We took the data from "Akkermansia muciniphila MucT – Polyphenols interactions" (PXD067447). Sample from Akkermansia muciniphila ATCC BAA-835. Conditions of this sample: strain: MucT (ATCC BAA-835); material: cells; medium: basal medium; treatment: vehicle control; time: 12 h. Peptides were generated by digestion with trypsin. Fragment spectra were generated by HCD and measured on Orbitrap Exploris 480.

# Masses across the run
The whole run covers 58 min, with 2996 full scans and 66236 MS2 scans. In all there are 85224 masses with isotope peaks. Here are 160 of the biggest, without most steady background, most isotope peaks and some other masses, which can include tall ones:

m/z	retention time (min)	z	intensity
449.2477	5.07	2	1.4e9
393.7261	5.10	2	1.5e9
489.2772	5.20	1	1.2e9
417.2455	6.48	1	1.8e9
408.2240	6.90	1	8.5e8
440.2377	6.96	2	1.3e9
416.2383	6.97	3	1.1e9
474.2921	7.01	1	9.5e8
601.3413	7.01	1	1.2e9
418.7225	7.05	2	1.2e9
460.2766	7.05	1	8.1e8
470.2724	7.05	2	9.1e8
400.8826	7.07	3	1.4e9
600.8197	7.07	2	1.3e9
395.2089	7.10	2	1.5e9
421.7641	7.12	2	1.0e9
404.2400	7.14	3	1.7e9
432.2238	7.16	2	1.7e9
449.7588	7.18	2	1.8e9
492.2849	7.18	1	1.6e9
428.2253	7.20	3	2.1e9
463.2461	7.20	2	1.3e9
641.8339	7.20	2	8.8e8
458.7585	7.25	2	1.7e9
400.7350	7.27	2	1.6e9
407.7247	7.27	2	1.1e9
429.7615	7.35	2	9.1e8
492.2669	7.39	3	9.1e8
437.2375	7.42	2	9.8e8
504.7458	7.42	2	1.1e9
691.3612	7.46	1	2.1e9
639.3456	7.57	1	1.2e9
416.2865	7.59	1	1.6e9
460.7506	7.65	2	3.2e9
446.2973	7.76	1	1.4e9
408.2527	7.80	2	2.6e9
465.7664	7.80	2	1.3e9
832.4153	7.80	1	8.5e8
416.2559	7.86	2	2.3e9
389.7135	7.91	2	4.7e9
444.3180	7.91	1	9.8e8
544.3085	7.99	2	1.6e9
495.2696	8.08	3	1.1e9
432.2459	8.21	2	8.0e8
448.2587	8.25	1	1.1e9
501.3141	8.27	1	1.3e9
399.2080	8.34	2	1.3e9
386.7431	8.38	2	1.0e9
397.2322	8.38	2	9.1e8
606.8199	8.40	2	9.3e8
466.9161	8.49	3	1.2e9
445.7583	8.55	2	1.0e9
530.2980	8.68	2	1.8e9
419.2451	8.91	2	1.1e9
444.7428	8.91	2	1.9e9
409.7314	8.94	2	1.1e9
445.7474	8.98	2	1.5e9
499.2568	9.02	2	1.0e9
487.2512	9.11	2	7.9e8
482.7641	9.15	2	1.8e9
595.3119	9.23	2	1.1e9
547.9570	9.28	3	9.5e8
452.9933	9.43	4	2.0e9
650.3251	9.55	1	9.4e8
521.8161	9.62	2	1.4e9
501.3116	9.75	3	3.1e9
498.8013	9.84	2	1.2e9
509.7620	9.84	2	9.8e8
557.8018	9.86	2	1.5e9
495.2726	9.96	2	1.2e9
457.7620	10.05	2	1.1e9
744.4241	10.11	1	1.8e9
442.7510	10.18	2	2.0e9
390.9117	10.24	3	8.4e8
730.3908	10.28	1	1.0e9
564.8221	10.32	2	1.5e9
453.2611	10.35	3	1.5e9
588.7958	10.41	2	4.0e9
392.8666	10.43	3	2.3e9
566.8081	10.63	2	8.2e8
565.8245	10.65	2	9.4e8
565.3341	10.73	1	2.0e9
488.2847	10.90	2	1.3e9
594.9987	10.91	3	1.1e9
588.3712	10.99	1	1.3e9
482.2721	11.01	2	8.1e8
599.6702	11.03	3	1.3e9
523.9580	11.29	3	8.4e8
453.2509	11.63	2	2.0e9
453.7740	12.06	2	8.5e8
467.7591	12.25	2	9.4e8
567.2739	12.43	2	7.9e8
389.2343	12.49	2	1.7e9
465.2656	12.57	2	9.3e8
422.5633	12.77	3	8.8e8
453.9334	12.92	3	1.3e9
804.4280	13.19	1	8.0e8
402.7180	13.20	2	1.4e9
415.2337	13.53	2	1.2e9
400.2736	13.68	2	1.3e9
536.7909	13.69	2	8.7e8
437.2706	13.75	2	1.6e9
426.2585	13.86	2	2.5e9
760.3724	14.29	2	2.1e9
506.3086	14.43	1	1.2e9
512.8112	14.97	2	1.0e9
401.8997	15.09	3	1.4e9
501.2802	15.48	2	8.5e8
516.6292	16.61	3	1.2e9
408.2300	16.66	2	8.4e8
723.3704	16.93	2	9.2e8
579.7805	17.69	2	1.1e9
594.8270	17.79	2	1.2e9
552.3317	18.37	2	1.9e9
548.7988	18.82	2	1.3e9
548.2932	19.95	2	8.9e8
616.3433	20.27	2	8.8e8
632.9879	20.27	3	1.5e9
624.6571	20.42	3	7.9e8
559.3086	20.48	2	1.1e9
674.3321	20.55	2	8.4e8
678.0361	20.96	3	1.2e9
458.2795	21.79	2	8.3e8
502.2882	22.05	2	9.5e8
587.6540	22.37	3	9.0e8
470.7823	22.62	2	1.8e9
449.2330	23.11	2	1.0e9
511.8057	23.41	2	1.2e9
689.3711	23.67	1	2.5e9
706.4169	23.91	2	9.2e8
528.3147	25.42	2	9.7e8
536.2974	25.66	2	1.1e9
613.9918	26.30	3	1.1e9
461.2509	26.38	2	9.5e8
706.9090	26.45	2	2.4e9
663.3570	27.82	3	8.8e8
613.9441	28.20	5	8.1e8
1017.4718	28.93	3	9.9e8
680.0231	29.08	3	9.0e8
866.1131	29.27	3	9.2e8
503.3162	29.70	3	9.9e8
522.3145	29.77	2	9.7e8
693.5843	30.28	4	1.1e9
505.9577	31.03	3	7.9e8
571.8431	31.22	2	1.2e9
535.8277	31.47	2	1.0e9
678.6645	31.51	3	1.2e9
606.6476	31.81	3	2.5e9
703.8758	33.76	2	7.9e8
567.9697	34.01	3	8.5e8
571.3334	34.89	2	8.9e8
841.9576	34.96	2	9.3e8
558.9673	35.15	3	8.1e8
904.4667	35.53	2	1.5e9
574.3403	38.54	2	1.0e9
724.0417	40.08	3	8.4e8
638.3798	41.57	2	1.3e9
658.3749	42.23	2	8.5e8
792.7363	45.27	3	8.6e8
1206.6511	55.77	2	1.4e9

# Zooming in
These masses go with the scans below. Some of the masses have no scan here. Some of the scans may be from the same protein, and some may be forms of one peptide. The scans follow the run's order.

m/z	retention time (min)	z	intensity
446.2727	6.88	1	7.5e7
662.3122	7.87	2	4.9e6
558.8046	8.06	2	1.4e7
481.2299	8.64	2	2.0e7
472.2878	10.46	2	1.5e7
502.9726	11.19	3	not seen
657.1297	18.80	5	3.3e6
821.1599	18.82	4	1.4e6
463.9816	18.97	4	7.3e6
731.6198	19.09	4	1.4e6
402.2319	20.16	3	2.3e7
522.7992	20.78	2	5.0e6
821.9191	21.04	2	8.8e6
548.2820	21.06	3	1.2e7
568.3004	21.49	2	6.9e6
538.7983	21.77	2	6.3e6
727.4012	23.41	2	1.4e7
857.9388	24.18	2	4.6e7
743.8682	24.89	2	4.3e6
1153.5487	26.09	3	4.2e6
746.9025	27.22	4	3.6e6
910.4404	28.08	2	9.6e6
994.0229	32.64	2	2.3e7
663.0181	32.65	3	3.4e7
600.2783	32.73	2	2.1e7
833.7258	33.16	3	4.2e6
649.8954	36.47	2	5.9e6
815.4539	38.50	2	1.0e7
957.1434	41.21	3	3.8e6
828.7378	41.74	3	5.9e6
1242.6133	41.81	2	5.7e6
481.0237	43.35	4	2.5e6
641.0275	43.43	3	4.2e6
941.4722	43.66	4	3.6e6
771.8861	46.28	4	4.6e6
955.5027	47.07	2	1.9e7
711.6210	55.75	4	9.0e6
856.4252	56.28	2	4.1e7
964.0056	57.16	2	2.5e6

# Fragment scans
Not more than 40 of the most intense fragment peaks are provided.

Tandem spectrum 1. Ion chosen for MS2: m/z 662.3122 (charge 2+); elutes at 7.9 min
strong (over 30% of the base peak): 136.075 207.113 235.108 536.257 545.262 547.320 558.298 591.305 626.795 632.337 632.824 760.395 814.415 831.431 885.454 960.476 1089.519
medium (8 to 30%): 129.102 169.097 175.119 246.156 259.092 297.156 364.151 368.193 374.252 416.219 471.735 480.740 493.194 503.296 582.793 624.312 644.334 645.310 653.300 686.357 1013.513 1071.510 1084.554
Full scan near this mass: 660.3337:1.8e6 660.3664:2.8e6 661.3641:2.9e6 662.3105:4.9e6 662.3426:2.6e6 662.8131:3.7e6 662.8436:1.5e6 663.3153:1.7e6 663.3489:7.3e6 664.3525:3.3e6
Matched peaks: y1 at 175.119 | y2 at 246.156 | y3 at 374.252 | y4 at 503.296 | y5 at 632.337 | y6 at 760.395 | y7 at 831.431 | y7++ at 416.219 | y8 at 960.476 | y8++ at 480.740 | y9 at 1089.519 | y9++ at 545.262 | y10++ at 626.795 | b2 at 235.108 | b3 at 364.151 | b4 at 493.194 | y8-H2O++ at 471.735 | y9-H2O at 1071.510 | y9-H2O++ at 536.257 | a2 at 207.113 | EE internal at 259.092 | Y immonium at 136.075
Matches:
  AYEEAQEEKAR - near certain
From: Peptidase M60 domain-containing protein (Amuc_1514, B2ULE8)

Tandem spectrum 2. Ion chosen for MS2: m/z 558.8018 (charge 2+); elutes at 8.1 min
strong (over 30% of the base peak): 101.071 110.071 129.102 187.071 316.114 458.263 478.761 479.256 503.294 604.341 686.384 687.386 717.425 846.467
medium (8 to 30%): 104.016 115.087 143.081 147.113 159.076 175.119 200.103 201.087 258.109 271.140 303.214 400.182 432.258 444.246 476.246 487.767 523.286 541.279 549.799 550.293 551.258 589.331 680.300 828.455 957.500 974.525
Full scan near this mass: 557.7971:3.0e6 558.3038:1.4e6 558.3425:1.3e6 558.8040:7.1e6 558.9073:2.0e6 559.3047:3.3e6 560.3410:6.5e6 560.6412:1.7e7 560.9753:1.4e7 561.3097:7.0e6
Matched peaks: y1 at 147.113 | y2 at 303.214 | y3 at 432.258 | y4 at 503.294 | y5 at 604.341 | y6 at 717.425 | y7 at 846.467 | y8 at 974.525 | y8++ at 487.767 | y9++ at 523.286 | b2 at 143.081 | b3 at 271.140 | b4 at 400.182 | y1-H2O at 129.102 | y7-H2O at 828.455 | y8-NH3 at 957.500 | y8-H2O++ at 478.761 | y8-NH3++ at 479.256 | a2 at 115.087 | p-H2O++ at 549.799 | p-NH3++ at 550.293 | AQ internal at 200.103 | AE internal at 201.087 | QE internal at 258.109 | Q immonium at 101.071
Matches:
  AAQELTAERK - very likely
From: Peptidase M60 domain-containing protein (Amuc_1514, B2ULE8)

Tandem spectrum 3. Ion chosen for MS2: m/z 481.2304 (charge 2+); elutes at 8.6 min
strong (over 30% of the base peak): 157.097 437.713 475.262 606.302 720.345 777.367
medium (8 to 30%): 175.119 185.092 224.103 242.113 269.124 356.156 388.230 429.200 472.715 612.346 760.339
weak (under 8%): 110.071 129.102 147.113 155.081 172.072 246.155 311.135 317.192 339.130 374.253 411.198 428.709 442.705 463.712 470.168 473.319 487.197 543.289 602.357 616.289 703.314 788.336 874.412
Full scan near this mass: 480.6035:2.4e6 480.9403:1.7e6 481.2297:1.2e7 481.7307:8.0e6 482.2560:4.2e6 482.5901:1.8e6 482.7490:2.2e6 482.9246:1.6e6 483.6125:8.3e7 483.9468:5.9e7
Matched peaks: y1 at 175.119 | y2 at 246.155 | y3 at 317.192 | y4 at 388.230 | y5 at 475.262 | y6 at 606.302 | y7 at 720.345 | y8 at 777.367 | y9 at 874.412 | y9++ at 437.713 | b2 at 185.092 | b3 at 242.113 | b4 at 356.156 | b5 at 487.197 | y7-NH3 at 703.314 | y8-NH3 at 760.339 | y9-H2O++ at 428.709 | y9-NH3++ at 429.200 | b3-H2O at 224.103 | b4-NH3 at 339.130 | b5-NH3 at 470.168 | a2 at 157.097 | p-NH3++ at 472.715 | PG internal at 155.081 | GN internal at 172.072 | PGN internal at 269.124
Matches:
  SPGNMSAAAR - near certain
From: Transcriptional regulator, NifA subfamily, Fis Family (Amuc_0366, B2UMZ9)
Another precursor seems to contribute: VIRENPEEVKAR (3+, m/z 480.60): y3 at 374.253 | y4 at 473.319 | y5 at 602.357 | b5 at 612.346

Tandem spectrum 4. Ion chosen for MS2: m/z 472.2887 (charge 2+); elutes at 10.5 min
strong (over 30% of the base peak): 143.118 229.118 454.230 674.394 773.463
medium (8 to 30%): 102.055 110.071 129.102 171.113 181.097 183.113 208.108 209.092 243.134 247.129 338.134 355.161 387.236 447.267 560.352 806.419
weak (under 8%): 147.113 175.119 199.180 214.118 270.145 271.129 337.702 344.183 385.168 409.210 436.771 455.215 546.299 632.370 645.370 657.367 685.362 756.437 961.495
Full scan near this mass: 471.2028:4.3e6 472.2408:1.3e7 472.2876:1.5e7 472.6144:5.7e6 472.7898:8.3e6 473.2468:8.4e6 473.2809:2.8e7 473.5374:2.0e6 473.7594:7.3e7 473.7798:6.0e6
Matched peaks: y1 at 147.113 | y4 at 447.267 | y5 at 560.352 | y6 at 674.394 | y6++ at 337.702 | y7 at 773.463 | y7++ at 387.236 | y8++ at 436.771 | b2 at 171.113 | y1-H2O at 129.102 | y6-NH3 at 657.367 | y7-NH3 at 756.437 | a2 at 143.118
Matches:
  AVVNLSGRK - near certain
From: Transcriptional regulator, NifA subfamily, Fis Family (Amuc_0366, B2UMZ9)

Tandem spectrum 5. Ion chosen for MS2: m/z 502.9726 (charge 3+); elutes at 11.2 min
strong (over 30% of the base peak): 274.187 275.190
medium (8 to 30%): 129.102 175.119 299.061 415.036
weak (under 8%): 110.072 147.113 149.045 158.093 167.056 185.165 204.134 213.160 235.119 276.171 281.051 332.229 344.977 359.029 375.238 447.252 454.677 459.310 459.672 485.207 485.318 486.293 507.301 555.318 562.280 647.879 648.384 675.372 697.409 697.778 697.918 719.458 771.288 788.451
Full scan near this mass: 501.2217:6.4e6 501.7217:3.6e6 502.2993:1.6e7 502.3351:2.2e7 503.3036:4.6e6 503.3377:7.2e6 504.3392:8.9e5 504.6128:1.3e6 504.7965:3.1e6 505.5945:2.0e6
Matched peaks: y1 at 147.113 | y2 at 204.134 | y3 at 332.229 | y4 at 447.252 | y5 at 562.280 | y6 at 675.372 | y7 at 788.451 | y10++ at 555.318 | y12++ at 647.879 | y13++ at 697.409 | b2 at 213.160 | b7 at 719.458 | y1-H2O at 129.102 | a2 at 185.165 | H immonium at 110.072 | y12++ 13C at 648.384
Matches:
  LVGKHALIIDDKGK - very likely
From: Restriction modification system DNA specificity domain (Amuc_1914, B2UNL1)

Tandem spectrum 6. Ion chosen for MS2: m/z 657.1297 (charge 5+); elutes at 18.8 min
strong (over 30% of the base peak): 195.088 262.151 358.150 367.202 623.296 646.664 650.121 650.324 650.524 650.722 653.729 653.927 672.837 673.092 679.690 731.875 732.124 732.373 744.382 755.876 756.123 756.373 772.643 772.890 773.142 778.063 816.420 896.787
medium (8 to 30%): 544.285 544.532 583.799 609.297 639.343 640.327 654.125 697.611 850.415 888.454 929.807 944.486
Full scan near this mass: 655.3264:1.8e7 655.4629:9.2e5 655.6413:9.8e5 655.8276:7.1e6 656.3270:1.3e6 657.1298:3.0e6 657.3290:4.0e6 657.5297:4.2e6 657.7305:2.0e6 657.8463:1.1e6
Matched peaks: y2 at 262.151 | y6++ at 367.202 | y17+++ at 646.664 | y18+++ at 679.690 | y20+++ at 744.382 | y21+++ at 778.063 | y25+++ at 896.787 | y26+++ at 929.807 | b2 at 195.088 | b3 at 358.150 | b12++ at 623.296 | b24+++ at 850.415 | p-NH3^5 at 653.729 | p-NH3^5 13C at 653.927 | p-NH3^5 13C2 at 654.125
Matches:
  GHYHVGEGITGHVAETGRPHVIEDISRDSR - very likely
From: Transcriptional regulator, NifA subfamily, Fis Family (Amuc_0366, B2UMZ9)

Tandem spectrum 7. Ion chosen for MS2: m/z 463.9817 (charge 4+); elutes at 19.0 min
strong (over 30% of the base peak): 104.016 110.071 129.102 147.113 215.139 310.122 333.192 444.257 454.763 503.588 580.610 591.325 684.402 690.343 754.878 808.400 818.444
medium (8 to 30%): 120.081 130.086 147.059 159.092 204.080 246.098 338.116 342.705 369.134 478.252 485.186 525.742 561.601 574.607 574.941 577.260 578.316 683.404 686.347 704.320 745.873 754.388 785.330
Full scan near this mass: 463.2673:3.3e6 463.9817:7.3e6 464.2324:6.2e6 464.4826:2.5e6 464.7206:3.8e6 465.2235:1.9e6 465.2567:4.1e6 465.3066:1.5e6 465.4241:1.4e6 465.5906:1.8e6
Matched peaks: y1 at 147.113 | y2 at 333.192 | y4 at 577.260 | y5 at 690.343 | y6 at 818.444 | y7++ at 478.252 | y9++ at 578.316 | y11++ at 686.347 | y12++ at 754.878 | y12+++ at 503.588 | y13+++ at 561.601 | y14+++ at 580.610 | b7 at 785.330 | y1-H2O at 129.102 | y1-NH3 at 130.086 | y12-H2O++ at 745.873 | GC(+71.04)H internal at 369.134 | H immonium at 110.071 | W immonium at 159.092
Matches:
  IGC(+71.04)HTDSLHKLDEWK - very likely
From: Peptidase M60 domain-containing protein (Amuc_1514, B2ULE8)

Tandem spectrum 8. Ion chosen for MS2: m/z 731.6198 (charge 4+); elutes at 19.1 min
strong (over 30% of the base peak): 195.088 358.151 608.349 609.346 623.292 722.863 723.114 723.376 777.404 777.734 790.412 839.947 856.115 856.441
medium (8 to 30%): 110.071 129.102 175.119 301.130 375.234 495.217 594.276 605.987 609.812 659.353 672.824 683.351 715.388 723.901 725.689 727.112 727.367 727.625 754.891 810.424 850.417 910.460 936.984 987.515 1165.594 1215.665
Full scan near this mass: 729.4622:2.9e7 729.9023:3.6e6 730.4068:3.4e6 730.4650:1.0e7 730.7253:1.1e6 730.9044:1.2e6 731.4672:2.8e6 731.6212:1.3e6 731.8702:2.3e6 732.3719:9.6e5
Compared with scan 6, the neutral mass is about 358.16 Da lighter. Shared peaks include that scan's b2, b3, b12++ and b24+++. Moved by the same mass, divided by the ion's charge: scan 6's y25+++ to 777.404 (y22+++ here), y26+++ to 810.424 (y23+++ here).
Matched peaks: y1 at 175.119 | y3 at 375.234 | y13++ at 754.891 | y14++ at 790.412 | y15++ at 839.947 | y16+++ at 605.987 | y17++ at 936.984 | y18++ at 987.515 | y20+++ at 715.388 | y22++ at 1165.594 | y22+++ at 777.404 | y23+++ at 810.424 | y24+++ at 856.115 | y25+++ at 910.460 | b2 at 195.088 | b3 at 358.151 | b4 at 495.217 | b5 at 594.276 | b12++ at 623.292 | b13++ at 672.824 | b24+++ at 850.417 | p-H2O++++ at 727.112 | p-NH3++++ at 727.367 | HY internal at 301.130 | H immonium at 110.071 | y22+++ 13C at 777.734
Matches:
  GHYHVGEGITGHVAETGRPHVIEDISR - near certain
From: Transcriptional regulator, NifA subfamily, Fis Family (Amuc_0366, B2UMZ9)

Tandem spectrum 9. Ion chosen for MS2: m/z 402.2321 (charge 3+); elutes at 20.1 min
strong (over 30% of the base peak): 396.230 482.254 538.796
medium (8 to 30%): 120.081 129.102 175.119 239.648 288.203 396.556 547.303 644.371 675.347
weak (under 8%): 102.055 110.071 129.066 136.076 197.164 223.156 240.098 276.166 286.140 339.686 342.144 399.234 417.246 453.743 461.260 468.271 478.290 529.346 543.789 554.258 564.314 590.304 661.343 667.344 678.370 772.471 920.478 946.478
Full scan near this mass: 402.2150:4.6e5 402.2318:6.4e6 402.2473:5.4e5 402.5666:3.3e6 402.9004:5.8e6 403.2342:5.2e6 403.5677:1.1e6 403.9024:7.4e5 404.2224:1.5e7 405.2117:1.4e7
Matched peaks: y1 at 175.119 | y3 at 478.290 | y3++ at 239.648 | y5 at 678.370 | y5++ at 339.686 | y6++ at 396.230 | y7++ at 453.743 | y8++ at 482.254 | y9++ at 538.796 | y3-NH3 at 461.260 | y4-NH3 at 590.304 | y5-NH3 at 661.343 | y8-NH3 at 946.478 | p-NH3+++ at 396.556 | LGD internal at 286.140 | E immonium at 102.055 | F immonium at 120.081
Matches:
  KLGDLAEFRR - near certain
From: Restriction modification system DNA specificity domain (Amuc_1914, B2UNL1)

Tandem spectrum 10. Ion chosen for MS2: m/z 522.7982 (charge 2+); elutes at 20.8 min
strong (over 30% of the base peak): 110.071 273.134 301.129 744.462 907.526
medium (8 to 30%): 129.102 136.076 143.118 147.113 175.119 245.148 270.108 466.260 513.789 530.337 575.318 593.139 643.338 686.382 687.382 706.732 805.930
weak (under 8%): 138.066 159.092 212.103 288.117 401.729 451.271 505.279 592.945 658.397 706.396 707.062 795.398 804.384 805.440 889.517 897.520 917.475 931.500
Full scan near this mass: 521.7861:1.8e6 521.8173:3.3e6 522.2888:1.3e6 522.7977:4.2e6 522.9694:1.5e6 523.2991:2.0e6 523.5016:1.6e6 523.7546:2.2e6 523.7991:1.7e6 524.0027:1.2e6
Matched peaks: y1 at 175.119 | y6 at 744.462 | y7 at 907.526 | b2 at 301.129 | y7-H2O at 889.517 | a2 at 273.134 | p-H2O++ at 513.789 | H immonium at 110.071 | Y immonium at 136.076
Matches:
  HYTILIER - near certain
From: Restriction modification system DNA specificity domain (Amuc_1914, B2UNL1)

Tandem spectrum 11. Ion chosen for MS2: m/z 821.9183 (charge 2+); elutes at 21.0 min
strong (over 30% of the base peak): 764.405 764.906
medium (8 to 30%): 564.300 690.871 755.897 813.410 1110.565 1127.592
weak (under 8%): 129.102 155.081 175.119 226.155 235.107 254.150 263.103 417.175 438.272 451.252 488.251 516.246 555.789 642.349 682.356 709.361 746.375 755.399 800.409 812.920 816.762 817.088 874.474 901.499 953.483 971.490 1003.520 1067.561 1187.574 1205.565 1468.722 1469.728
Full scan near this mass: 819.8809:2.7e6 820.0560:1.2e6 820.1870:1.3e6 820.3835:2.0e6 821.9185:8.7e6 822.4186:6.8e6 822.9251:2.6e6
Matched peaks: y1 at 175.119 | y8 at 901.499 | y8++ at 451.252 | y10 at 1127.592 | y10++ at 564.300 | y12++ at 642.349 | y13++ at 690.871 | y14++ at 764.405 | b2 at 263.103 | b4 at 417.175 | b5 at 516.246 | b14 at 1468.722 | y10-NH3 at 1110.565 | y10-NH3++ at 555.789 | y13-NH3++ at 682.356 | y14-H2O++ at 755.399 | y14-NH3++ at 755.897 | a2 at 235.107 | a5 at 488.251 | p-H2O++ at 812.920 | p-NH3++ at 813.410 | PG internal at 155.081 | PGV internal at 254.150 | y14++ 13C at 764.906 | b14 13C at 1469.728
Matches:
  DFPGVPENGAQTVRR - near certain
From: Peptidase M60 domain-containing protein (Amuc_1514, B2ULE8)

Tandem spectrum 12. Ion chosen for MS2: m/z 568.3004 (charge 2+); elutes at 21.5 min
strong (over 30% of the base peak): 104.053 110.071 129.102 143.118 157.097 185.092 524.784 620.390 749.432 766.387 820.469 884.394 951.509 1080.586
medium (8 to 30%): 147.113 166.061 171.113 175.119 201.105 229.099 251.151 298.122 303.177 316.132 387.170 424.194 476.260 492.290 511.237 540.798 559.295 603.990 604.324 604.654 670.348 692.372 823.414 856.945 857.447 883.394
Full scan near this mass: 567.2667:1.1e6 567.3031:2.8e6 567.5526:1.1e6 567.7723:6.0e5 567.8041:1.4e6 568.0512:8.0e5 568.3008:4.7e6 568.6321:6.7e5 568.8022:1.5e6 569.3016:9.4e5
Matched peaks: y1 at 147.113 | y5 at 620.390 | y6 at 749.432 | y7 at 820.469 | y8 at 951.509 | y8++ at 476.260 | y9++ at 524.784 | b2 at 185.092 | b3 at 316.132 | b4 at 387.170 | y1-H2O at 129.102 | b3-H2O at 298.122 | a2 at 157.097 | p-H2O++ at 559.295 | GL-CO internal at 143.118 | GL internal at 171.113 | PM-CO internal at 201.105 | PM internal at 229.099 | M immonium at 104.053
Matches:
  SPMAEGLFRK - near certain
From: protein-tyrosine-phosphatase (Amuc_1697, B2UM71)

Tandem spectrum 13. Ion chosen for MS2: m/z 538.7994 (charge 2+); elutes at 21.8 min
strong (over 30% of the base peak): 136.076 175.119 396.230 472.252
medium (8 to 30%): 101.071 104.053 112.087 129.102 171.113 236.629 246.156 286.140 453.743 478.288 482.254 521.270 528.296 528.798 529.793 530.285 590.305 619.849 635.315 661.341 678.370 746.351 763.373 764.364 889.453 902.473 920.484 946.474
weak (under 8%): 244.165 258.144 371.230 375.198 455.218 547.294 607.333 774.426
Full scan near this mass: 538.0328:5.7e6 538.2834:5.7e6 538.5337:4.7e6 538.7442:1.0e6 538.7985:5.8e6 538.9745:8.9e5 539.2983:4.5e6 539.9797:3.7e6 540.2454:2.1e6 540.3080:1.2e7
Against scan 9, this peptide measures about 128.09 Da lighter. The peaks in common include scan 9's y1, y3, y5, y6++, y7++ and y8++.
Matched peaks: y1 at 175.119 | y3 at 478.288 | y4 at 607.333 | y5 at 678.370 | y6++ at 396.230 | y7++ at 453.743 | y8++ at 482.254 | b2 at 171.113 | b3 at 286.140 | b8 at 902.473 | y4-NH3 at 590.305 | y5-NH3 at 661.341 | y6-NH3 at 774.426 | y7-NH3 at 889.453 | y8-NH3 at 946.474 | a3 at 258.144 | p-H2O++ at 529.793 | p-NH3++ at 530.285 | R-NH3 immonium at 112.087
Matches:
  LGDLAEFRR - near certain
From: Restriction modification system DNA specificity domain (Amuc_1914, B2UNL1)
Another precursor seems to contribute: NKKELAGSGIGVTMQYPEAR (4+, m/z 538.03): y2 at 246.156 | y3 at 375.198 | y4 at 472.252 | y5 at 635.315 | y6 at 763.373

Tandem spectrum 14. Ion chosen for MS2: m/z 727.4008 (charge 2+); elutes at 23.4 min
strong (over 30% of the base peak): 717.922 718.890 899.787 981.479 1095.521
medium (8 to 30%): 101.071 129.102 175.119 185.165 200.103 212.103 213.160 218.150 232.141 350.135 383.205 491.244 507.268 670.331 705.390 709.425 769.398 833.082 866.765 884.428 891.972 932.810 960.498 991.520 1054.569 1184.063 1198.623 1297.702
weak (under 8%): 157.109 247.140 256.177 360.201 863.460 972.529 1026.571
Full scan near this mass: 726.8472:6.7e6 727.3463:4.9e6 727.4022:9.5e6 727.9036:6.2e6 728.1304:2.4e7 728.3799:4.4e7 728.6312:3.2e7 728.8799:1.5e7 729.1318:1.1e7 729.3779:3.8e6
Matched peaks: y1 at 175.119 | y2 at 232.141 | y9 at 972.529 | y11 at 1198.623 | y12 at 1297.702 | b2 at 256.177 | b9 at 1054.569 | y1-H2O at 157.109 | y4-NH3 at 383.205 | a9 at 1026.571 | p-NH3++ at 718.890 | Q immonium at 101.071
Matches:
  RVPEITMQVPAGR - near certain
From: Peptidase M60 domain-containing protein (Amuc_1514, B2ULE8)
Another precursor seems to contribute: GTAQNPDVYFQGR (2+, m/z 726.85): y3 at 360.201 | y4 at 507.268 | y5 at 670.331 | y6 at 769.398 | y7 at 884.428 | y8 at 981.479 | y9 at 1095.521

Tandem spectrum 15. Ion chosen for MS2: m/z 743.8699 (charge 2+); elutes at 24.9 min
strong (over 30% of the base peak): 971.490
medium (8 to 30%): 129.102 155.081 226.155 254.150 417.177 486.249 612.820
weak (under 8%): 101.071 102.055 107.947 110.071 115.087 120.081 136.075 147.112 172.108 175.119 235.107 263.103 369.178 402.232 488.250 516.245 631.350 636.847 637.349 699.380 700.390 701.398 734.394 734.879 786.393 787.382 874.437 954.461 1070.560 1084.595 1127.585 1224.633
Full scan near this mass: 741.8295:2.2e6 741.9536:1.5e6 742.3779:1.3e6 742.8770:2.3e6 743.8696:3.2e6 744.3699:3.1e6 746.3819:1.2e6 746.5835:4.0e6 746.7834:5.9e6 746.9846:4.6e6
Compared with scan 11, this peptide measures about 156.10 Da lighter. Recurring here: scan 11's b2, b4, b5 and y1. Moved by the same mass, divided by the ion's charge: scan 11's y10 to 971.490 (y9 here), y10++ to 486.249 (y9++ here), y13++ to 612.820 (y12++ here).
Matched peaks: y1 at 175.119 | y6 at 631.350 | y8 at 874.437 | y9 at 971.490 | y9++ at 486.249 | y10 at 1070.560 | y11 at 1127.585 | y12 at 1224.633 | y12++ at 612.820 | b2 at 263.103 | b4 at 417.177 | b5 at 516.245 | y9-NH3 at 954.461 | a2 at 235.107 | a5 at 488.250 | PG internal at 155.081 | PGV internal at 254.150 | Q immonium at 101.071 | E immonium at 102.055 | F immonium at 120.081
Matches:
  DFPGVPENGAQTVR - near certain
From: Peptidase M60 domain-containing protein (Amuc_1514, B2ULE8)

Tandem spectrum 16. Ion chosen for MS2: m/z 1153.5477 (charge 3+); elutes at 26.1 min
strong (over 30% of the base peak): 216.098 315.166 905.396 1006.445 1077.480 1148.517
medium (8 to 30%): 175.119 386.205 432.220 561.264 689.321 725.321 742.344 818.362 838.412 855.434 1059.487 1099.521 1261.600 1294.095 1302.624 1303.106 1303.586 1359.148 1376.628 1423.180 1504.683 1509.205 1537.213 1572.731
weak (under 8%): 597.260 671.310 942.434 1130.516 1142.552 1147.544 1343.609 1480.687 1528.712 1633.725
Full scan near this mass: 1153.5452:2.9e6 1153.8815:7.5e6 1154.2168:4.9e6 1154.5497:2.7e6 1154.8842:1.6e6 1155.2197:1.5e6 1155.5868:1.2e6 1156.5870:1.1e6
Matched peaks: y1 at 175.119 | y3 at 432.220 | y4 at 561.264 | y5 at 689.321 | y6 at 818.362 | y7 at 905.396 | y8 at 1006.445 | y9 at 1077.480 | y10 at 1148.517 | y11 at 1261.600 | y12 at 1376.628 | y13 at 1504.683 | y14 at 1633.725 | y24++ at 1359.148 | y26++ at 1423.180 | y29++ at 1537.213 | y30++ at 1572.731 | b2 at 216.098 | b3 at 315.166 | b4 at 386.205 | b8 at 671.310 | b9 at 742.344 | b10 at 855.434 | b22++ at 1099.521 | y10-H2O at 1130.516 | y23-NH3++ at 1294.095 | y29-NH3++ at 1528.712 | b7-NH3 at 597.260 | b9-NH3 at 725.321 | b10-NH3 at 838.412 | p-H2O+++ at 1147.544
Matches:
  TNVAGGNGAIGNLNKSDLEEQDIAATSEQEQER - near certain
From: Restriction modification system DNA specificity domain (Amuc_1914, B2UNL1)

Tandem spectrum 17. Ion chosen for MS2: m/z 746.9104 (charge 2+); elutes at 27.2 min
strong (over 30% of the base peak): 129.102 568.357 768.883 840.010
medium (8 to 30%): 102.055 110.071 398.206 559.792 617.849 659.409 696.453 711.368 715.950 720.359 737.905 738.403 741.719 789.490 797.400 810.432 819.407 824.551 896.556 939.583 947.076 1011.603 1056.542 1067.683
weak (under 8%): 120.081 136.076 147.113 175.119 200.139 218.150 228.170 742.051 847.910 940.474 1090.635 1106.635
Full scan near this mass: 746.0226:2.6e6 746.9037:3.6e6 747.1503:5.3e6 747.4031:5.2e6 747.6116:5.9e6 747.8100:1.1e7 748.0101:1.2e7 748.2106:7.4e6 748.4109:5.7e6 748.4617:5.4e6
Matched peaks: y1 at 175.119 | b7 at 720.359 | b10++ at 559.792 | p-H2O++ at 737.905 | p-NH3++ at 738.403 | E immonium at 102.055 | Y immonium at 136.076
Matches:
  LYGGLSERIETVR - very likely
From: YD repeat protein (Amuc_1143, B2UR84)

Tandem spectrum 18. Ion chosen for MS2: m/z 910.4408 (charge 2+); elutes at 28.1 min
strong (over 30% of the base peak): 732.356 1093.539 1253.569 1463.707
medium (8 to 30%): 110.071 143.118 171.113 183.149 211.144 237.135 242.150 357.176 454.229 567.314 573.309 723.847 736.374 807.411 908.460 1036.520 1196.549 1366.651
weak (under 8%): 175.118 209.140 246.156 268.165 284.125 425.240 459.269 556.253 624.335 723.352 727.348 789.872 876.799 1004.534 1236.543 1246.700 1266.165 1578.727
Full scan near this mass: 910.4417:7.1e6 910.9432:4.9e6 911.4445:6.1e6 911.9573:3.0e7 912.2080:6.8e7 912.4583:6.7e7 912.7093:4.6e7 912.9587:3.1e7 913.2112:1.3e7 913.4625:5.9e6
Matched peaks: y1 at 175.118 | y2 at 246.156 | y4 at 459.269 | y5 at 573.309 | y6 at 736.374 | y7 at 807.411 | y8 at 908.460 | y9 at 1036.520 | y10 at 1093.539 | y11 at 1196.549 | y12 at 1253.569 | y13 at 1366.651 | y14 at 1463.707 | y14++ at 732.356 | y15 at 1578.727 | y15++ at 789.872 | b2 at 171.113 | b3 at 242.150 | b4 at 357.176 | b5 at 454.229 | b6 at 567.314 | b7 at 624.335 | b8 at 727.348 | y12-NH3 at 1236.543 | y14-H2O++ at 723.352 | y14-NH3++ at 723.847 | a2 at 143.118 | PI-CO internal at 183.149 | PI internal at 211.144 | PIG internal at 268.165 | ADP internal at 284.125 | PIGCGQ internal at 556.253
Matches:
  GIADPIGCGQTAYNNVAR - near certain
From: protein-tyrosine-phosphatase (Amuc_1697, B2UM71)

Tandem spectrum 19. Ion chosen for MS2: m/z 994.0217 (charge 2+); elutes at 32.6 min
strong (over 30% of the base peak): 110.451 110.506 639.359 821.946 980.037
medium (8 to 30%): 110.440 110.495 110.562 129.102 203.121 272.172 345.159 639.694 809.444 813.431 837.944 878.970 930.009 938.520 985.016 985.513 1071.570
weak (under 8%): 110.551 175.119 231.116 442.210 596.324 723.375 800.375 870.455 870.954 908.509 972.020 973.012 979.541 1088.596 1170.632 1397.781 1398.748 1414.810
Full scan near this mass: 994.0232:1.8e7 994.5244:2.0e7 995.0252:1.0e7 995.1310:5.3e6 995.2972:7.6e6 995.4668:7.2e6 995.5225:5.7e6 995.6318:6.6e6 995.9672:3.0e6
Matched peaks: y1 at 175.119 | y2 at 272.172 | y9 at 1088.596 | y15++ at 821.946 | y16++ at 878.970 | b2 at 231.116 | b3 at 345.159 | b4 at 442.210 | b8 at 800.375 | y5-NH3 at 596.324 | y7-NH3 at 809.444 | y8-NH3 at 908.509 | y9-NH3 at 1071.570 | y10-NH3 at 1170.632 | y15-NH3++ at 813.431 | y16-NH3++ at 870.455 | a2 at 203.121 | p-H2O++ at 985.016 | p-NH3++ at 985.513 | y16-NH3++ 13C at 870.954
Matches:
  MVNPMGGLVYVNVGQRPR - very likely
From: Peptidase M60 domain-containing protein (Amuc_1514, B2ULE8)

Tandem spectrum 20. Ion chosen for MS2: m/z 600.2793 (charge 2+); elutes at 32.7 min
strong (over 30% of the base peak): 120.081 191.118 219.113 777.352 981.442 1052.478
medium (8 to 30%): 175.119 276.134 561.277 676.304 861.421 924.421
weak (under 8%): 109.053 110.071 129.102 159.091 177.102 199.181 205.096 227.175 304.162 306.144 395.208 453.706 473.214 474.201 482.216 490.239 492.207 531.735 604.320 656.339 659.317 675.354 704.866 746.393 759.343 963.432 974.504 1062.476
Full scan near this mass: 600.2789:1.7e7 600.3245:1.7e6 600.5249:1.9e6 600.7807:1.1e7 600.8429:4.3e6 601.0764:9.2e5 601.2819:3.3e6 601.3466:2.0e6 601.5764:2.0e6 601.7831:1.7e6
Matched peaks: y1 at 175.119 | y2 at 304.162 | y3 at 490.239 | y4 at 561.277 | y5 at 676.304 | y6 at 777.352 | y7 at 924.421 | y8 at 981.442 | y9 at 1052.478 | b2 at 219.113 | b3 at 276.134 | y3-NH3 at 473.214 | y6-H2O at 759.343 | y7-H2O++ at 453.706 | y8-H2O at 963.432 | y8-H2O++ at 482.216 | a2 at 191.118 | GF-CO internal at 177.102 | GF internal at 205.096 | GFT internal at 306.144 | TDAW internal at 474.201 | F immonium at 120.081 | W immonium at 159.091
Matches:
  FAGFTDAWER - near certain
From: Restriction modification system DNA specificity domain (Amuc_1914, B2UNL1)

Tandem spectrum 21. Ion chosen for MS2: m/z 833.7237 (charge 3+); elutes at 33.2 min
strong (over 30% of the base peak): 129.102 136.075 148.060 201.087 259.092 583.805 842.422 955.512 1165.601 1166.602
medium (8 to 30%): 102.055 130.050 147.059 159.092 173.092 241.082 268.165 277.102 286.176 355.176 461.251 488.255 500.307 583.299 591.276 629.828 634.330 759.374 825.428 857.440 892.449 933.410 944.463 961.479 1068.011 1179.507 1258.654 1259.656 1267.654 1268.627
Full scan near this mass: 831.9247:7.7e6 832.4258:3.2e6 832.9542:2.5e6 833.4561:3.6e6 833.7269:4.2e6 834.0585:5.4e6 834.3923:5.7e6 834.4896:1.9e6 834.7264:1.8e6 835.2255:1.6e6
Matched peaks: y1 at 148.060 | y2 at 277.102 | b4 at 488.255 | b7 at 842.422 | b8 at 955.512 | b15++ at 857.440 | b16++ at 944.463 | y1-H2O at 130.050 | y2-H2O at 259.092 | b18-NH3++ at 1068.011 | PAW internal at 355.176 | PSKDY internal at 591.276 | E immonium at 102.055 | Y immonium at 136.075 | W immonium at 159.092
Matches:
  MKDLPAWLPSKDYPAC(+71.04)YTAEE - long shot
From: Peptidase M60 domain-containing protein (Amuc_1514, B2ULE8), if the peptide is right

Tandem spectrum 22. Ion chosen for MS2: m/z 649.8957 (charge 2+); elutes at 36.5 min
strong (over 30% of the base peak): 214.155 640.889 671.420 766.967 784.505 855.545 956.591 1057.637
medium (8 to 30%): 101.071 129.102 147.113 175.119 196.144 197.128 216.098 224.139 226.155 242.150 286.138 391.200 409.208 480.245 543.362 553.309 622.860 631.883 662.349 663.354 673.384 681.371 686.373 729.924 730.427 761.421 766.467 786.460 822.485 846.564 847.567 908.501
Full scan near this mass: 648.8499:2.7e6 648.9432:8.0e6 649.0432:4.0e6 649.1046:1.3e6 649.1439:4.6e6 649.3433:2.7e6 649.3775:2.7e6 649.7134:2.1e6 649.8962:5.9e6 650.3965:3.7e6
Matched peaks: y1 at 175.119 | y5 at 543.362 | y6 at 671.420 | y7 at 784.505 | y8 at 855.545 | y9 at 956.591 | y10 at 1057.637 | b2 at 242.150 | b2-H2O at 224.139 | a1 at 101.071 | a2 at 214.155 | p-H2O++ at 640.889
Matches:
  QLTTAIQAIIAR - near certain
From: protein-tyrosine-phosphatase (Amuc_1697, B2UM71)

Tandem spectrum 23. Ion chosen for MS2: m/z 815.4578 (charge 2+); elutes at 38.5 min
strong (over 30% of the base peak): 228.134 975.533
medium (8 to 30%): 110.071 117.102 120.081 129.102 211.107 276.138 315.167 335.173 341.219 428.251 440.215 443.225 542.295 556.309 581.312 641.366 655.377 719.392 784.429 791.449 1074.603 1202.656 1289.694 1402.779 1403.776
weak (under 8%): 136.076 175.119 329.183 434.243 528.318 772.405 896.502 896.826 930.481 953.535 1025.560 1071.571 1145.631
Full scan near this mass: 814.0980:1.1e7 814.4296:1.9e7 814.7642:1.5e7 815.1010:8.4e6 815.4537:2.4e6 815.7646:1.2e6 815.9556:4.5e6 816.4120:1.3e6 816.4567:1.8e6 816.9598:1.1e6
Matched peaks: y3 at 335.173 | y4 at 434.243 | y5 at 581.312 | y7 at 791.449 | y9 at 975.533 | y10 at 1074.603 | y11 at 1145.631 | y12 at 1202.656 | y13 at 1289.694 | y14 at 1402.779 | b2 at 228.134 | b3 at 341.219 | b4 at 428.251 | b6 at 556.309 | b7 at 655.377 | y1-H2O at 129.102 | b2-NH3 at 211.107 | a6 at 528.318 | SGAV internal at 315.167 | QIS internal at 329.183 | PSPLF internal at 542.295 | PSPLFV internal at 641.366 | F immonium at 120.081 | y14 13C at 1403.776
Matches:
  VQISGAVPSPLFVMGK - near certain
From: Peptidase M60 domain-containing protein (Amuc_1514, B2ULE8)

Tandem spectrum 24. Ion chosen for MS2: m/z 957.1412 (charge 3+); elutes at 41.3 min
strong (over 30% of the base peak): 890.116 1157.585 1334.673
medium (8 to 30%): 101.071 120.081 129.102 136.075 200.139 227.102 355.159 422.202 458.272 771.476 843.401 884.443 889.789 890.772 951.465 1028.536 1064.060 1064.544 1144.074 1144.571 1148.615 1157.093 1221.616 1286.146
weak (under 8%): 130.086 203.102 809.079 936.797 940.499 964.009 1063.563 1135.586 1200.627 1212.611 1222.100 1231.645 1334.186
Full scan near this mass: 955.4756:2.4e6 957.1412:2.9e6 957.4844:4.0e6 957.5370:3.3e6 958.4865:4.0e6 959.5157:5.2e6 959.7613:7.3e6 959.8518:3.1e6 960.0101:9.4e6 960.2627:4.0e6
Matched peaks: y10 at 1212.611 | y16++ at 964.009 | y17++ at 1028.536 | y18++ at 1064.060 | y19++ at 1157.093 | y22++ at 1334.186 | b2 at 203.102 | p-NH3+++ at 951.465 | Q immonium at 101.071 | y19++ 13C at 1157.585
Matches:
  TTPEQWAEQLEN(+0.98)TKAPWGEIRMPR - long shot
  TTPEQWAEQ(+0.98)LENTKAPWGEIRMPR - long shot
Too few site-determining ions to place the modification firmly.
From: Peptidase M60 domain-containing protein (Amuc_1514, B2ULE8), if the peptide is right

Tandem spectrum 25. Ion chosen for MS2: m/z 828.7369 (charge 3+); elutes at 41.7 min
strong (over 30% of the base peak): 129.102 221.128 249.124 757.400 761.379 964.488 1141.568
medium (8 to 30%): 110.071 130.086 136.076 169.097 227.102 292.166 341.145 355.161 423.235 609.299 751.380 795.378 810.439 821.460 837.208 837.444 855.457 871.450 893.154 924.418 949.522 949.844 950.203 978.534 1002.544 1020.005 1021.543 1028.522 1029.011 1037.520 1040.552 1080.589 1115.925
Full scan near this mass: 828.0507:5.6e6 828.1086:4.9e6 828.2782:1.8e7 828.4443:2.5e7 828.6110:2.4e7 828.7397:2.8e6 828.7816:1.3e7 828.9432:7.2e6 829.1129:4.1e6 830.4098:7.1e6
Matched peaks: y6 at 757.400 | y15++ at 871.450 | y16++ at 964.488 | y17++ at 1028.522 | y19++ at 1141.568 | y19+++ at 761.379 | y9-NH3 at 1040.552 | y17-NH3++ at 1020.005 | PEQ internal at 355.161
Matches:
  TTPEQWAEQLENTKAPWGEIR - very likely
From: Peptidase M60 domain-containing protein (Amuc_1514, B2ULE8)

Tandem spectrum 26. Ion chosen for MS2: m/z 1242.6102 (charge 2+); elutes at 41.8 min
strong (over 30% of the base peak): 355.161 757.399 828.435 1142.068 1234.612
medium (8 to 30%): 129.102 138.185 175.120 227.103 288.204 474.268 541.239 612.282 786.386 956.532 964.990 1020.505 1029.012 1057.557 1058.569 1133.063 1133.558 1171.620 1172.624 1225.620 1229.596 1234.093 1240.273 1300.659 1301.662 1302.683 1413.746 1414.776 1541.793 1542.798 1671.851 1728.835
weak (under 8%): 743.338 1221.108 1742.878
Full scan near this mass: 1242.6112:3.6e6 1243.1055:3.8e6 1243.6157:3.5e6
Matched peaks: y1 at 175.120 | y2 at 288.204 | y4 at 474.268 | y6 at 757.399 | y7 at 828.435 | y8 at 956.532 | y10 at 1171.620 | y11 at 1300.659 | y12 at 1413.746 | y13 at 1541.793 | b6 at 743.338 | y19-NH3++ at 1133.063 | p-NH3++ at 1234.093 | PEQ internal at 355.161 | PEQW internal at 541.239 | PEQWA internal at 612.282 | y10 13C at 1172.624 | y11 13C at 1301.662 | y13 13C at 1542.798
Matches:
  TTPEQWAEQLENTKAPWGEIR - near certain
From: Peptidase M60 domain-containing protein (Amuc_1514, B2ULE8)

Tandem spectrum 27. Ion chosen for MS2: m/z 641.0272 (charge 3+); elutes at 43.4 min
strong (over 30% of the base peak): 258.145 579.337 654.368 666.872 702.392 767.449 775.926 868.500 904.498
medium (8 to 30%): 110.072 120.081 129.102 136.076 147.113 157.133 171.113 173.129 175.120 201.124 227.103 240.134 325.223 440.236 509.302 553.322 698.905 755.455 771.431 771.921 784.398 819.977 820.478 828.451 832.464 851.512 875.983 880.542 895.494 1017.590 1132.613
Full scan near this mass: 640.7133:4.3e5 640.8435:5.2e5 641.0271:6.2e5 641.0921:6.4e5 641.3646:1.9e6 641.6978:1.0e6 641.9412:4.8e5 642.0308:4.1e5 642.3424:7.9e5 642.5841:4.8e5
Matched peaks: y1 at 175.120 | y3 at 440.236 | y4 at 553.322 | y5 at 654.368 | y6 at 767.449 | y7 at 880.542 | y8 at 1017.590 | y8++ at 509.302 | y9 at 1132.613 | y11++ at 666.872 | y12++ at 702.392 | y13++ at 775.926 | y14++ at 832.464 | y15++ at 875.983 | y16++ at 904.498 | b2 at 171.113 | b3 at 258.145 | y16-H2O++ at 895.494 | b3-H2O at 240.134 | b8-H2O at 771.431 | SL-CO internal at 173.129 | SL internal at 201.124 | H immonium at 110.072 | F immonium at 120.081
Matches:
  IGSLFASLDHLITLHQR - near certain
From: Restriction modification system DNA specificity domain (Amuc_1914, B2UNL1)

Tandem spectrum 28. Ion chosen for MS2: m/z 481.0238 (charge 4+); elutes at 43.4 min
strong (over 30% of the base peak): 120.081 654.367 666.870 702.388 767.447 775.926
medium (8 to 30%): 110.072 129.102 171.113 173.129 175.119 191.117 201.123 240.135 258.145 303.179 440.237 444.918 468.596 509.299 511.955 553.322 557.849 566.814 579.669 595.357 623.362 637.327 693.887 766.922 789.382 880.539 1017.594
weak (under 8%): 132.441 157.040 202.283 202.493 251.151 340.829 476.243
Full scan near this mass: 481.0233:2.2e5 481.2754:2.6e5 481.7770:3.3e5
The same neutral mass as scan 27, in a different charge state and at about the same time. Shared peaks include scan 27's y5, y6, y7, y8, y8++, y11++, y12++ and y13++.
Matched peaks: y1 at 175.119 | y2 at 303.179 | y3 at 440.237 | y4 at 553.322 | y5 at 654.367 | y6 at 767.447 | y7 at 880.539 | y8 at 1017.594 | y8++ at 509.299 | y9++ at 566.814 | y10++ at 623.362 | y11++ at 666.870 | y11+++ at 444.918 | y12++ at 702.388 | y12+++ at 468.596 | y13++ at 775.926 | b2 at 171.113 | b3 at 258.145 | y12-NH3++ at 693.887 | y13-H2O++ at 766.922 | b3-H2O at 240.135 | SL-CO internal at 173.129 | SL internal at 201.123 | HL internal at 251.151 | H immonium at 110.072 | F immonium at 120.081
Matches:
  IGSLFASLDHLITLHQR - near certain
From: Restriction modification system DNA specificity domain (Amuc_1914, B2UNL1)

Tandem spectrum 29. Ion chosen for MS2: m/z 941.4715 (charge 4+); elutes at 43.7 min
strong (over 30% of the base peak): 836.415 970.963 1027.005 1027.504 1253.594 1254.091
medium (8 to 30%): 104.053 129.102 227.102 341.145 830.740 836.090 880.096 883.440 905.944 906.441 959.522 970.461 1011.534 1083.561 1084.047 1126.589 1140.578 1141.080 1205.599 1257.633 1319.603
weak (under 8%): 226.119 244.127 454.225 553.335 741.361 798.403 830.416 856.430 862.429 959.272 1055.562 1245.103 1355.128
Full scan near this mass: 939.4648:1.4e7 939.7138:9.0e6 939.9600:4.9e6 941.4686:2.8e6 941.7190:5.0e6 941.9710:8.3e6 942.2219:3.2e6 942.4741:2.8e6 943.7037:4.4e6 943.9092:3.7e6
Matched peaks: y9 at 883.440 | y10 at 1011.534 | y11 at 1140.578 | y14++ at 741.361 | y16++ at 862.429 | y17++ at 905.944 | y18++ at 970.461 | y19++ at 1027.005 | y20++ at 1083.561 | y23++ at 1253.594 | y23+++ at 836.090 | y32++++ at 856.430 | b2 at 244.127 | b5 at 553.335 | b10 at 1055.562 | b11 at 1126.589 | b12 at 1257.633 | y23-NH3++ at 1245.103 | b2-H2O at 226.119 | b2-NH3 at 227.102 | PEN internal at 341.145 | M immonium at 104.053 | y17++ 13C at 906.441 | y18++ 13C at 970.963 | y19++ 13C at 1027.504 | y23++ 13C at 1254.091
Matches:
  DKPLVTLNCAAMPENLLESELFGHEKGSFTGATSR - very likely
From: Transcriptional regulator, NifA subfamily, Fis Family (Amuc_0366, B2UMZ9)

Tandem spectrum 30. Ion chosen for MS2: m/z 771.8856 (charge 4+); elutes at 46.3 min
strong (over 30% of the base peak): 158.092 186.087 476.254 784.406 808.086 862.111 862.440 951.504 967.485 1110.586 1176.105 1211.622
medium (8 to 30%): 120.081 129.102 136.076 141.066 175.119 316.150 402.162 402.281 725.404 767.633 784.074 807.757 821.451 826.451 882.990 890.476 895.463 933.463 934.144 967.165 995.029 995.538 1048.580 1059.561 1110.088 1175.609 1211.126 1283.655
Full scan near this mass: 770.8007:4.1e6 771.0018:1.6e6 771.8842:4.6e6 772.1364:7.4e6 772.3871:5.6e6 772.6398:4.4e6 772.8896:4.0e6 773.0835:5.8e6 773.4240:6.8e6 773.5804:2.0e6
Matched peaks: y1 at 175.119 | y3 at 402.281 | y6 at 725.404 | y8 at 951.504 | y8++ at 476.254 | y11 at 1283.655 | y15++ at 826.451 | y16++ at 882.990 | y18++ at 995.029 | y19++ at 1059.561 | y20++ at 1110.088 | y21++ at 1175.609 | y21+++ at 784.074 | y22++ at 1211.126 | y22+++ at 807.757 | y23+++ at 862.111 | y25+++ at 933.463 | y26+++ at 967.165 | b2 at 186.087 | b4 at 402.162 | a2 at 158.092 | p-NH3++++ at 767.633 | TDV internal at 316.150 | F immonium at 120.081 | Y immonium at 136.076 | y21+++ 13C at 784.406 | y22+++ 13C at 808.086 | y23+++ 13C at 862.440 | y18++ 13C at 995.538 | y20++ 13C at 1110.586 | y21++ 13C at 1176.105 | y22++ 13C at 1211.622
Matches:
  NATDVYAMTESHLAALLANFPEHADKVR - near certain
From: protein-tyrosine-phosphatase (Amuc_1697, B2UM71)

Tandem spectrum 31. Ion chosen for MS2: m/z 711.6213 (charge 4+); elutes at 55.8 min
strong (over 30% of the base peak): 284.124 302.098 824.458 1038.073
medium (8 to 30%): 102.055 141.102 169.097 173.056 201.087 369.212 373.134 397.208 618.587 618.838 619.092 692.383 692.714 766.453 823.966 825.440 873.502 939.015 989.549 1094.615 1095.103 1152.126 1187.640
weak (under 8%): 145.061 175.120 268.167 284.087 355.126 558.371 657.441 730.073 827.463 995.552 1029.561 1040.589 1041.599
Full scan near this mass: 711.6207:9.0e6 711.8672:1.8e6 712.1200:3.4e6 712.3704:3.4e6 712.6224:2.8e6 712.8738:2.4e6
Matched peaks: y1 at 175.120 | y5 at 558.371 | y6 at 657.441 | y13++ at 766.453 | y14++ at 823.966 | y15++ at 873.502 | y16++ at 939.015 | y17++ at 989.549 | y18++ at 1038.073 | y18+++ at 692.383 | y19++ at 1094.615 | y19+++ at 730.073 | y20++ at 1152.126 | y21++ at 1187.640 | y22+++ at 824.458 | b2 at 173.056 | b3 at 302.098 | b4 at 373.134 | y18-NH3++ at 1029.561 | b3-H2O at 284.087 | b4-H2O at 355.126 | a2 at 145.061 | AP-CO internal at 141.102 | AP internal at 169.097 | EA internal at 201.087 | PAD internal at 284.124 | PADL internal at 397.208 | E immonium at 102.055 | y18+++ 13C at 692.714
Matches:
  DGEAPADLPTMVDSFERELIVAALKR - near certain
From: Transcriptional regulator, NifA subfamily, Fis Family (Amuc_0366, B2UMZ9)

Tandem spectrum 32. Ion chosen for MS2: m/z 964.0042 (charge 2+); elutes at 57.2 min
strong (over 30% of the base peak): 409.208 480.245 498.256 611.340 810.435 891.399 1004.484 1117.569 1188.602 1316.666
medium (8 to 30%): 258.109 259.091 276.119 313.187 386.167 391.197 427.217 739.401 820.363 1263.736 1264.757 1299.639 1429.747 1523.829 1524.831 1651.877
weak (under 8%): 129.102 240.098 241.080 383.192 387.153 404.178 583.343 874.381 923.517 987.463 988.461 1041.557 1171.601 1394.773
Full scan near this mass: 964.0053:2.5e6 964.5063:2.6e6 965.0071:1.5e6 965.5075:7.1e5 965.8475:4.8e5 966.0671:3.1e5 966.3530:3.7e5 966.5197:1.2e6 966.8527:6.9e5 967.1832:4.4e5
Matched peaks: y2 at 276.119 | y3 at 404.178 | y6 at 820.363 | y7 at 891.399 | y8 at 1004.484 | y9 at 1117.569 | y10 at 1188.602 | y11 at 1316.666 | y12 at 1429.747 | b4 at 427.217 | b5 at 498.256 | b6 at 611.340 | b7 at 739.401 | b8 at 810.435 | b9 at 923.517 | b12 at 1263.736 | b13 at 1394.773 | b14 at 1523.829 | b15 at 1651.877 | y2-H2O at 258.109 | y2-NH3 at 259.091 | y3-H2O at 386.167 | y3-NH3 at 387.153 | y7-NH3 at 874.381 | y8-NH3 at 987.463 | y11-NH3 at 1299.639 | b4-H2O at 409.208 | b5-H2O at 480.245 | a6 at 583.343 | AIQ internal at 313.187 | y8-NH3 13C at 988.461 | b14 13C at 1524.831
Matches:
  (-17.03)-QLTTAIQAIIARMEQQE - near certain
From: protein-tyrosine-phosphatase (Amuc_1697, B2UM71)

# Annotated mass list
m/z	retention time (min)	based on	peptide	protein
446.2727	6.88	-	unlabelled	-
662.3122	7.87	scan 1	AYEEAQEEKAR	Peptidase M60 domain-containing protein (B2ULE8)
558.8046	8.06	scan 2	AAQELTAERK	Peptidase M60 domain-containing protein (B2ULE8)
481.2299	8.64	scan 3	SPGNMSAAAR	Transcriptional regulator, NifA subfamily, Fis Family (B2UMZ9)
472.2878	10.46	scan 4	AVVNLSGRK	Transcriptional regulator, NifA subfamily, Fis Family (B2UMZ9)
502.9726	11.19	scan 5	LVGKHALIIDDKGK	Restriction modification system DNA specificity domain (B2UNL1)
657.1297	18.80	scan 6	GHYHVGEGITGHVAETGRPHVIEDISRDSR	Transcriptional regulator, NifA subfamily, Fis Family (B2UMZ9)
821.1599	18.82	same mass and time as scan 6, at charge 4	GHYHVGEGITGHVAETGRPHVIEDISRDSR	Transcriptional regulator, NifA subfamily, Fis Family (B2UMZ9)
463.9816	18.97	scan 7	IGC(+71.04)HTDSLHKLDEWK	Peptidase M60 domain-containing protein (B2ULE8)
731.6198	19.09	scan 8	GHYHVGEGITGHVAETGRPHVIEDISR	Transcriptional regulator, NifA subfamily, Fis Family (B2UMZ9)
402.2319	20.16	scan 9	KLGDLAEFRR	Restriction modification system DNA specificity domain (B2UNL1)
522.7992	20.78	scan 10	HYTILIER	Restriction modification system DNA specificity domain (B2UNL1)
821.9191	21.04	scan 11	DFPGVPENGAQTVRR	Peptidase M60 domain-containing protein (B2ULE8)
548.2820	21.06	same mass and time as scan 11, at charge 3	DFPGVPENGAQTVRR	Peptidase M60 domain-containing protein (B2ULE8)
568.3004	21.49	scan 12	SPMAEGLFRK	protein-tyrosine-phosphatase (B2UM71)
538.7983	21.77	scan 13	LGDLAEFRR	Restriction modification system DNA specificity domain (B2UNL1)
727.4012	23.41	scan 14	RVPEITMQVPAGR	Peptidase M60 domain-containing protein (B2ULE8)
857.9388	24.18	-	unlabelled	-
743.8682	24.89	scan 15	DFPGVPENGAQTVR	Peptidase M60 domain-containing protein (B2ULE8)
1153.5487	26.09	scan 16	TNVAGGNGAIGNLNKSDLEEQDIAATSEQEQER	Restriction modification system DNA specificity domain (B2UNL1)
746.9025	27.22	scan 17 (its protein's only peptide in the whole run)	LYGGLSERIETVR	YD repeat protein (B2UR84) (rests on one peptide)
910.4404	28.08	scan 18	GIADPIGCGQTAYNNVAR	protein-tyrosine-phosphatase (B2UM71)
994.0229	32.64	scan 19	MVNPMGGLVYVNVGQRPR	Peptidase M60 domain-containing protein (B2ULE8)
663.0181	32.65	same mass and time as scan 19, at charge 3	MVNPMGGLVYVNVGQRPR	Peptidase M60 domain-containing protein (B2ULE8)
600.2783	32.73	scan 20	FAGFTDAWER	Restriction modification system DNA specificity domain (B2UNL1)
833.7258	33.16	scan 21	MKDLPAWLPSKDYPAC(+71.04)YTAEE (only a guess)	Peptidase M60 domain-containing protein (B2ULE8), if the peptide is right
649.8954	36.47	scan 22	QLTTAIQAIIAR	protein-tyrosine-phosphatase (B2UM71)
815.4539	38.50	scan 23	VQISGAVPSPLFVMGK	Peptidase M60 domain-containing protein (B2ULE8)
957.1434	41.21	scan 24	TTPEQWAEQLEN(+0.98)TKAPWGEIRMPR (only a guess)	Peptidase M60 domain-containing protein (B2ULE8), if the peptide is right
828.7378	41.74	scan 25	TTPEQWAEQLENTKAPWGEIR	Peptidase M60 domain-containing protein (B2ULE8)
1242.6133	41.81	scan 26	TTPEQWAEQLENTKAPWGEIR	Peptidase M60 domain-containing protein (B2ULE8)
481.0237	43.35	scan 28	IGSLFASLDHLITLHQR	Restriction modification system DNA specificity domain (B2UNL1)
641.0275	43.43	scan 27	IGSLFASLDHLITLHQR	Restriction modification system DNA specificity domain (B2UNL1)
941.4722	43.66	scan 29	DKPLVTLNCAAMPENLLESELFGHEKGSFTGATSR	Transcriptional regulator, NifA subfamily, Fis Family (B2UMZ9)
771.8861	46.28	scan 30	NATDVYAMTESHLAALLANFPEHADKVR	protein-tyrosine-phosphatase (B2UM71)
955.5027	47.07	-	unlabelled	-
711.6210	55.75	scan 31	DGEAPADLPTMVDSFERELIVAALKR	Transcriptional regulator, NifA subfamily, Fis Family (B2UMZ9)
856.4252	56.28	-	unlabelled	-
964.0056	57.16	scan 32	(-17.03)-QLTTAIQAIIARMEQQE	protein-tyrosine-phosphatase (B2UM71)

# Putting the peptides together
- Scans 1, 2, 7, 11, 14, 15, 19, 23, 25 and 26: 9 peptides of Peptidase M60 domain-containing protein (Amuc_1514, B2ULE8). These scans cover residues 57-66, 101-111, 254-268, 309-336, 341-358 and 365-401 of its 660 residues. Scans 21 and 24 may belong here too.
- Scans 3, 4, 6, 8, 29 and 31: 6 peptides of Transcriptional regulator, NifA subfamily, Fis Family (Amuc_0366, B2UMZ9). These scans cover residues 74-103, 235-278 and 452-487 of its 508 residues.
- Scans 5, 9, 10, 13, 16, 20, 27 and 28: 7 peptides of Restriction modification system DNA specificity domain (Amuc_1914, B2UNL1). These scans cover residues 12-21, 23-32, 94-107, 141-190 and 332-339 of its 386 residues.
- Scans 12, 18, 22, 30 and 32: 5 peptides of protein-tyrosine-phosphatase (Amuc_1697, B2UM71). These scans cover residues 18-27, 80-107 and 117-151 of its 151 residues.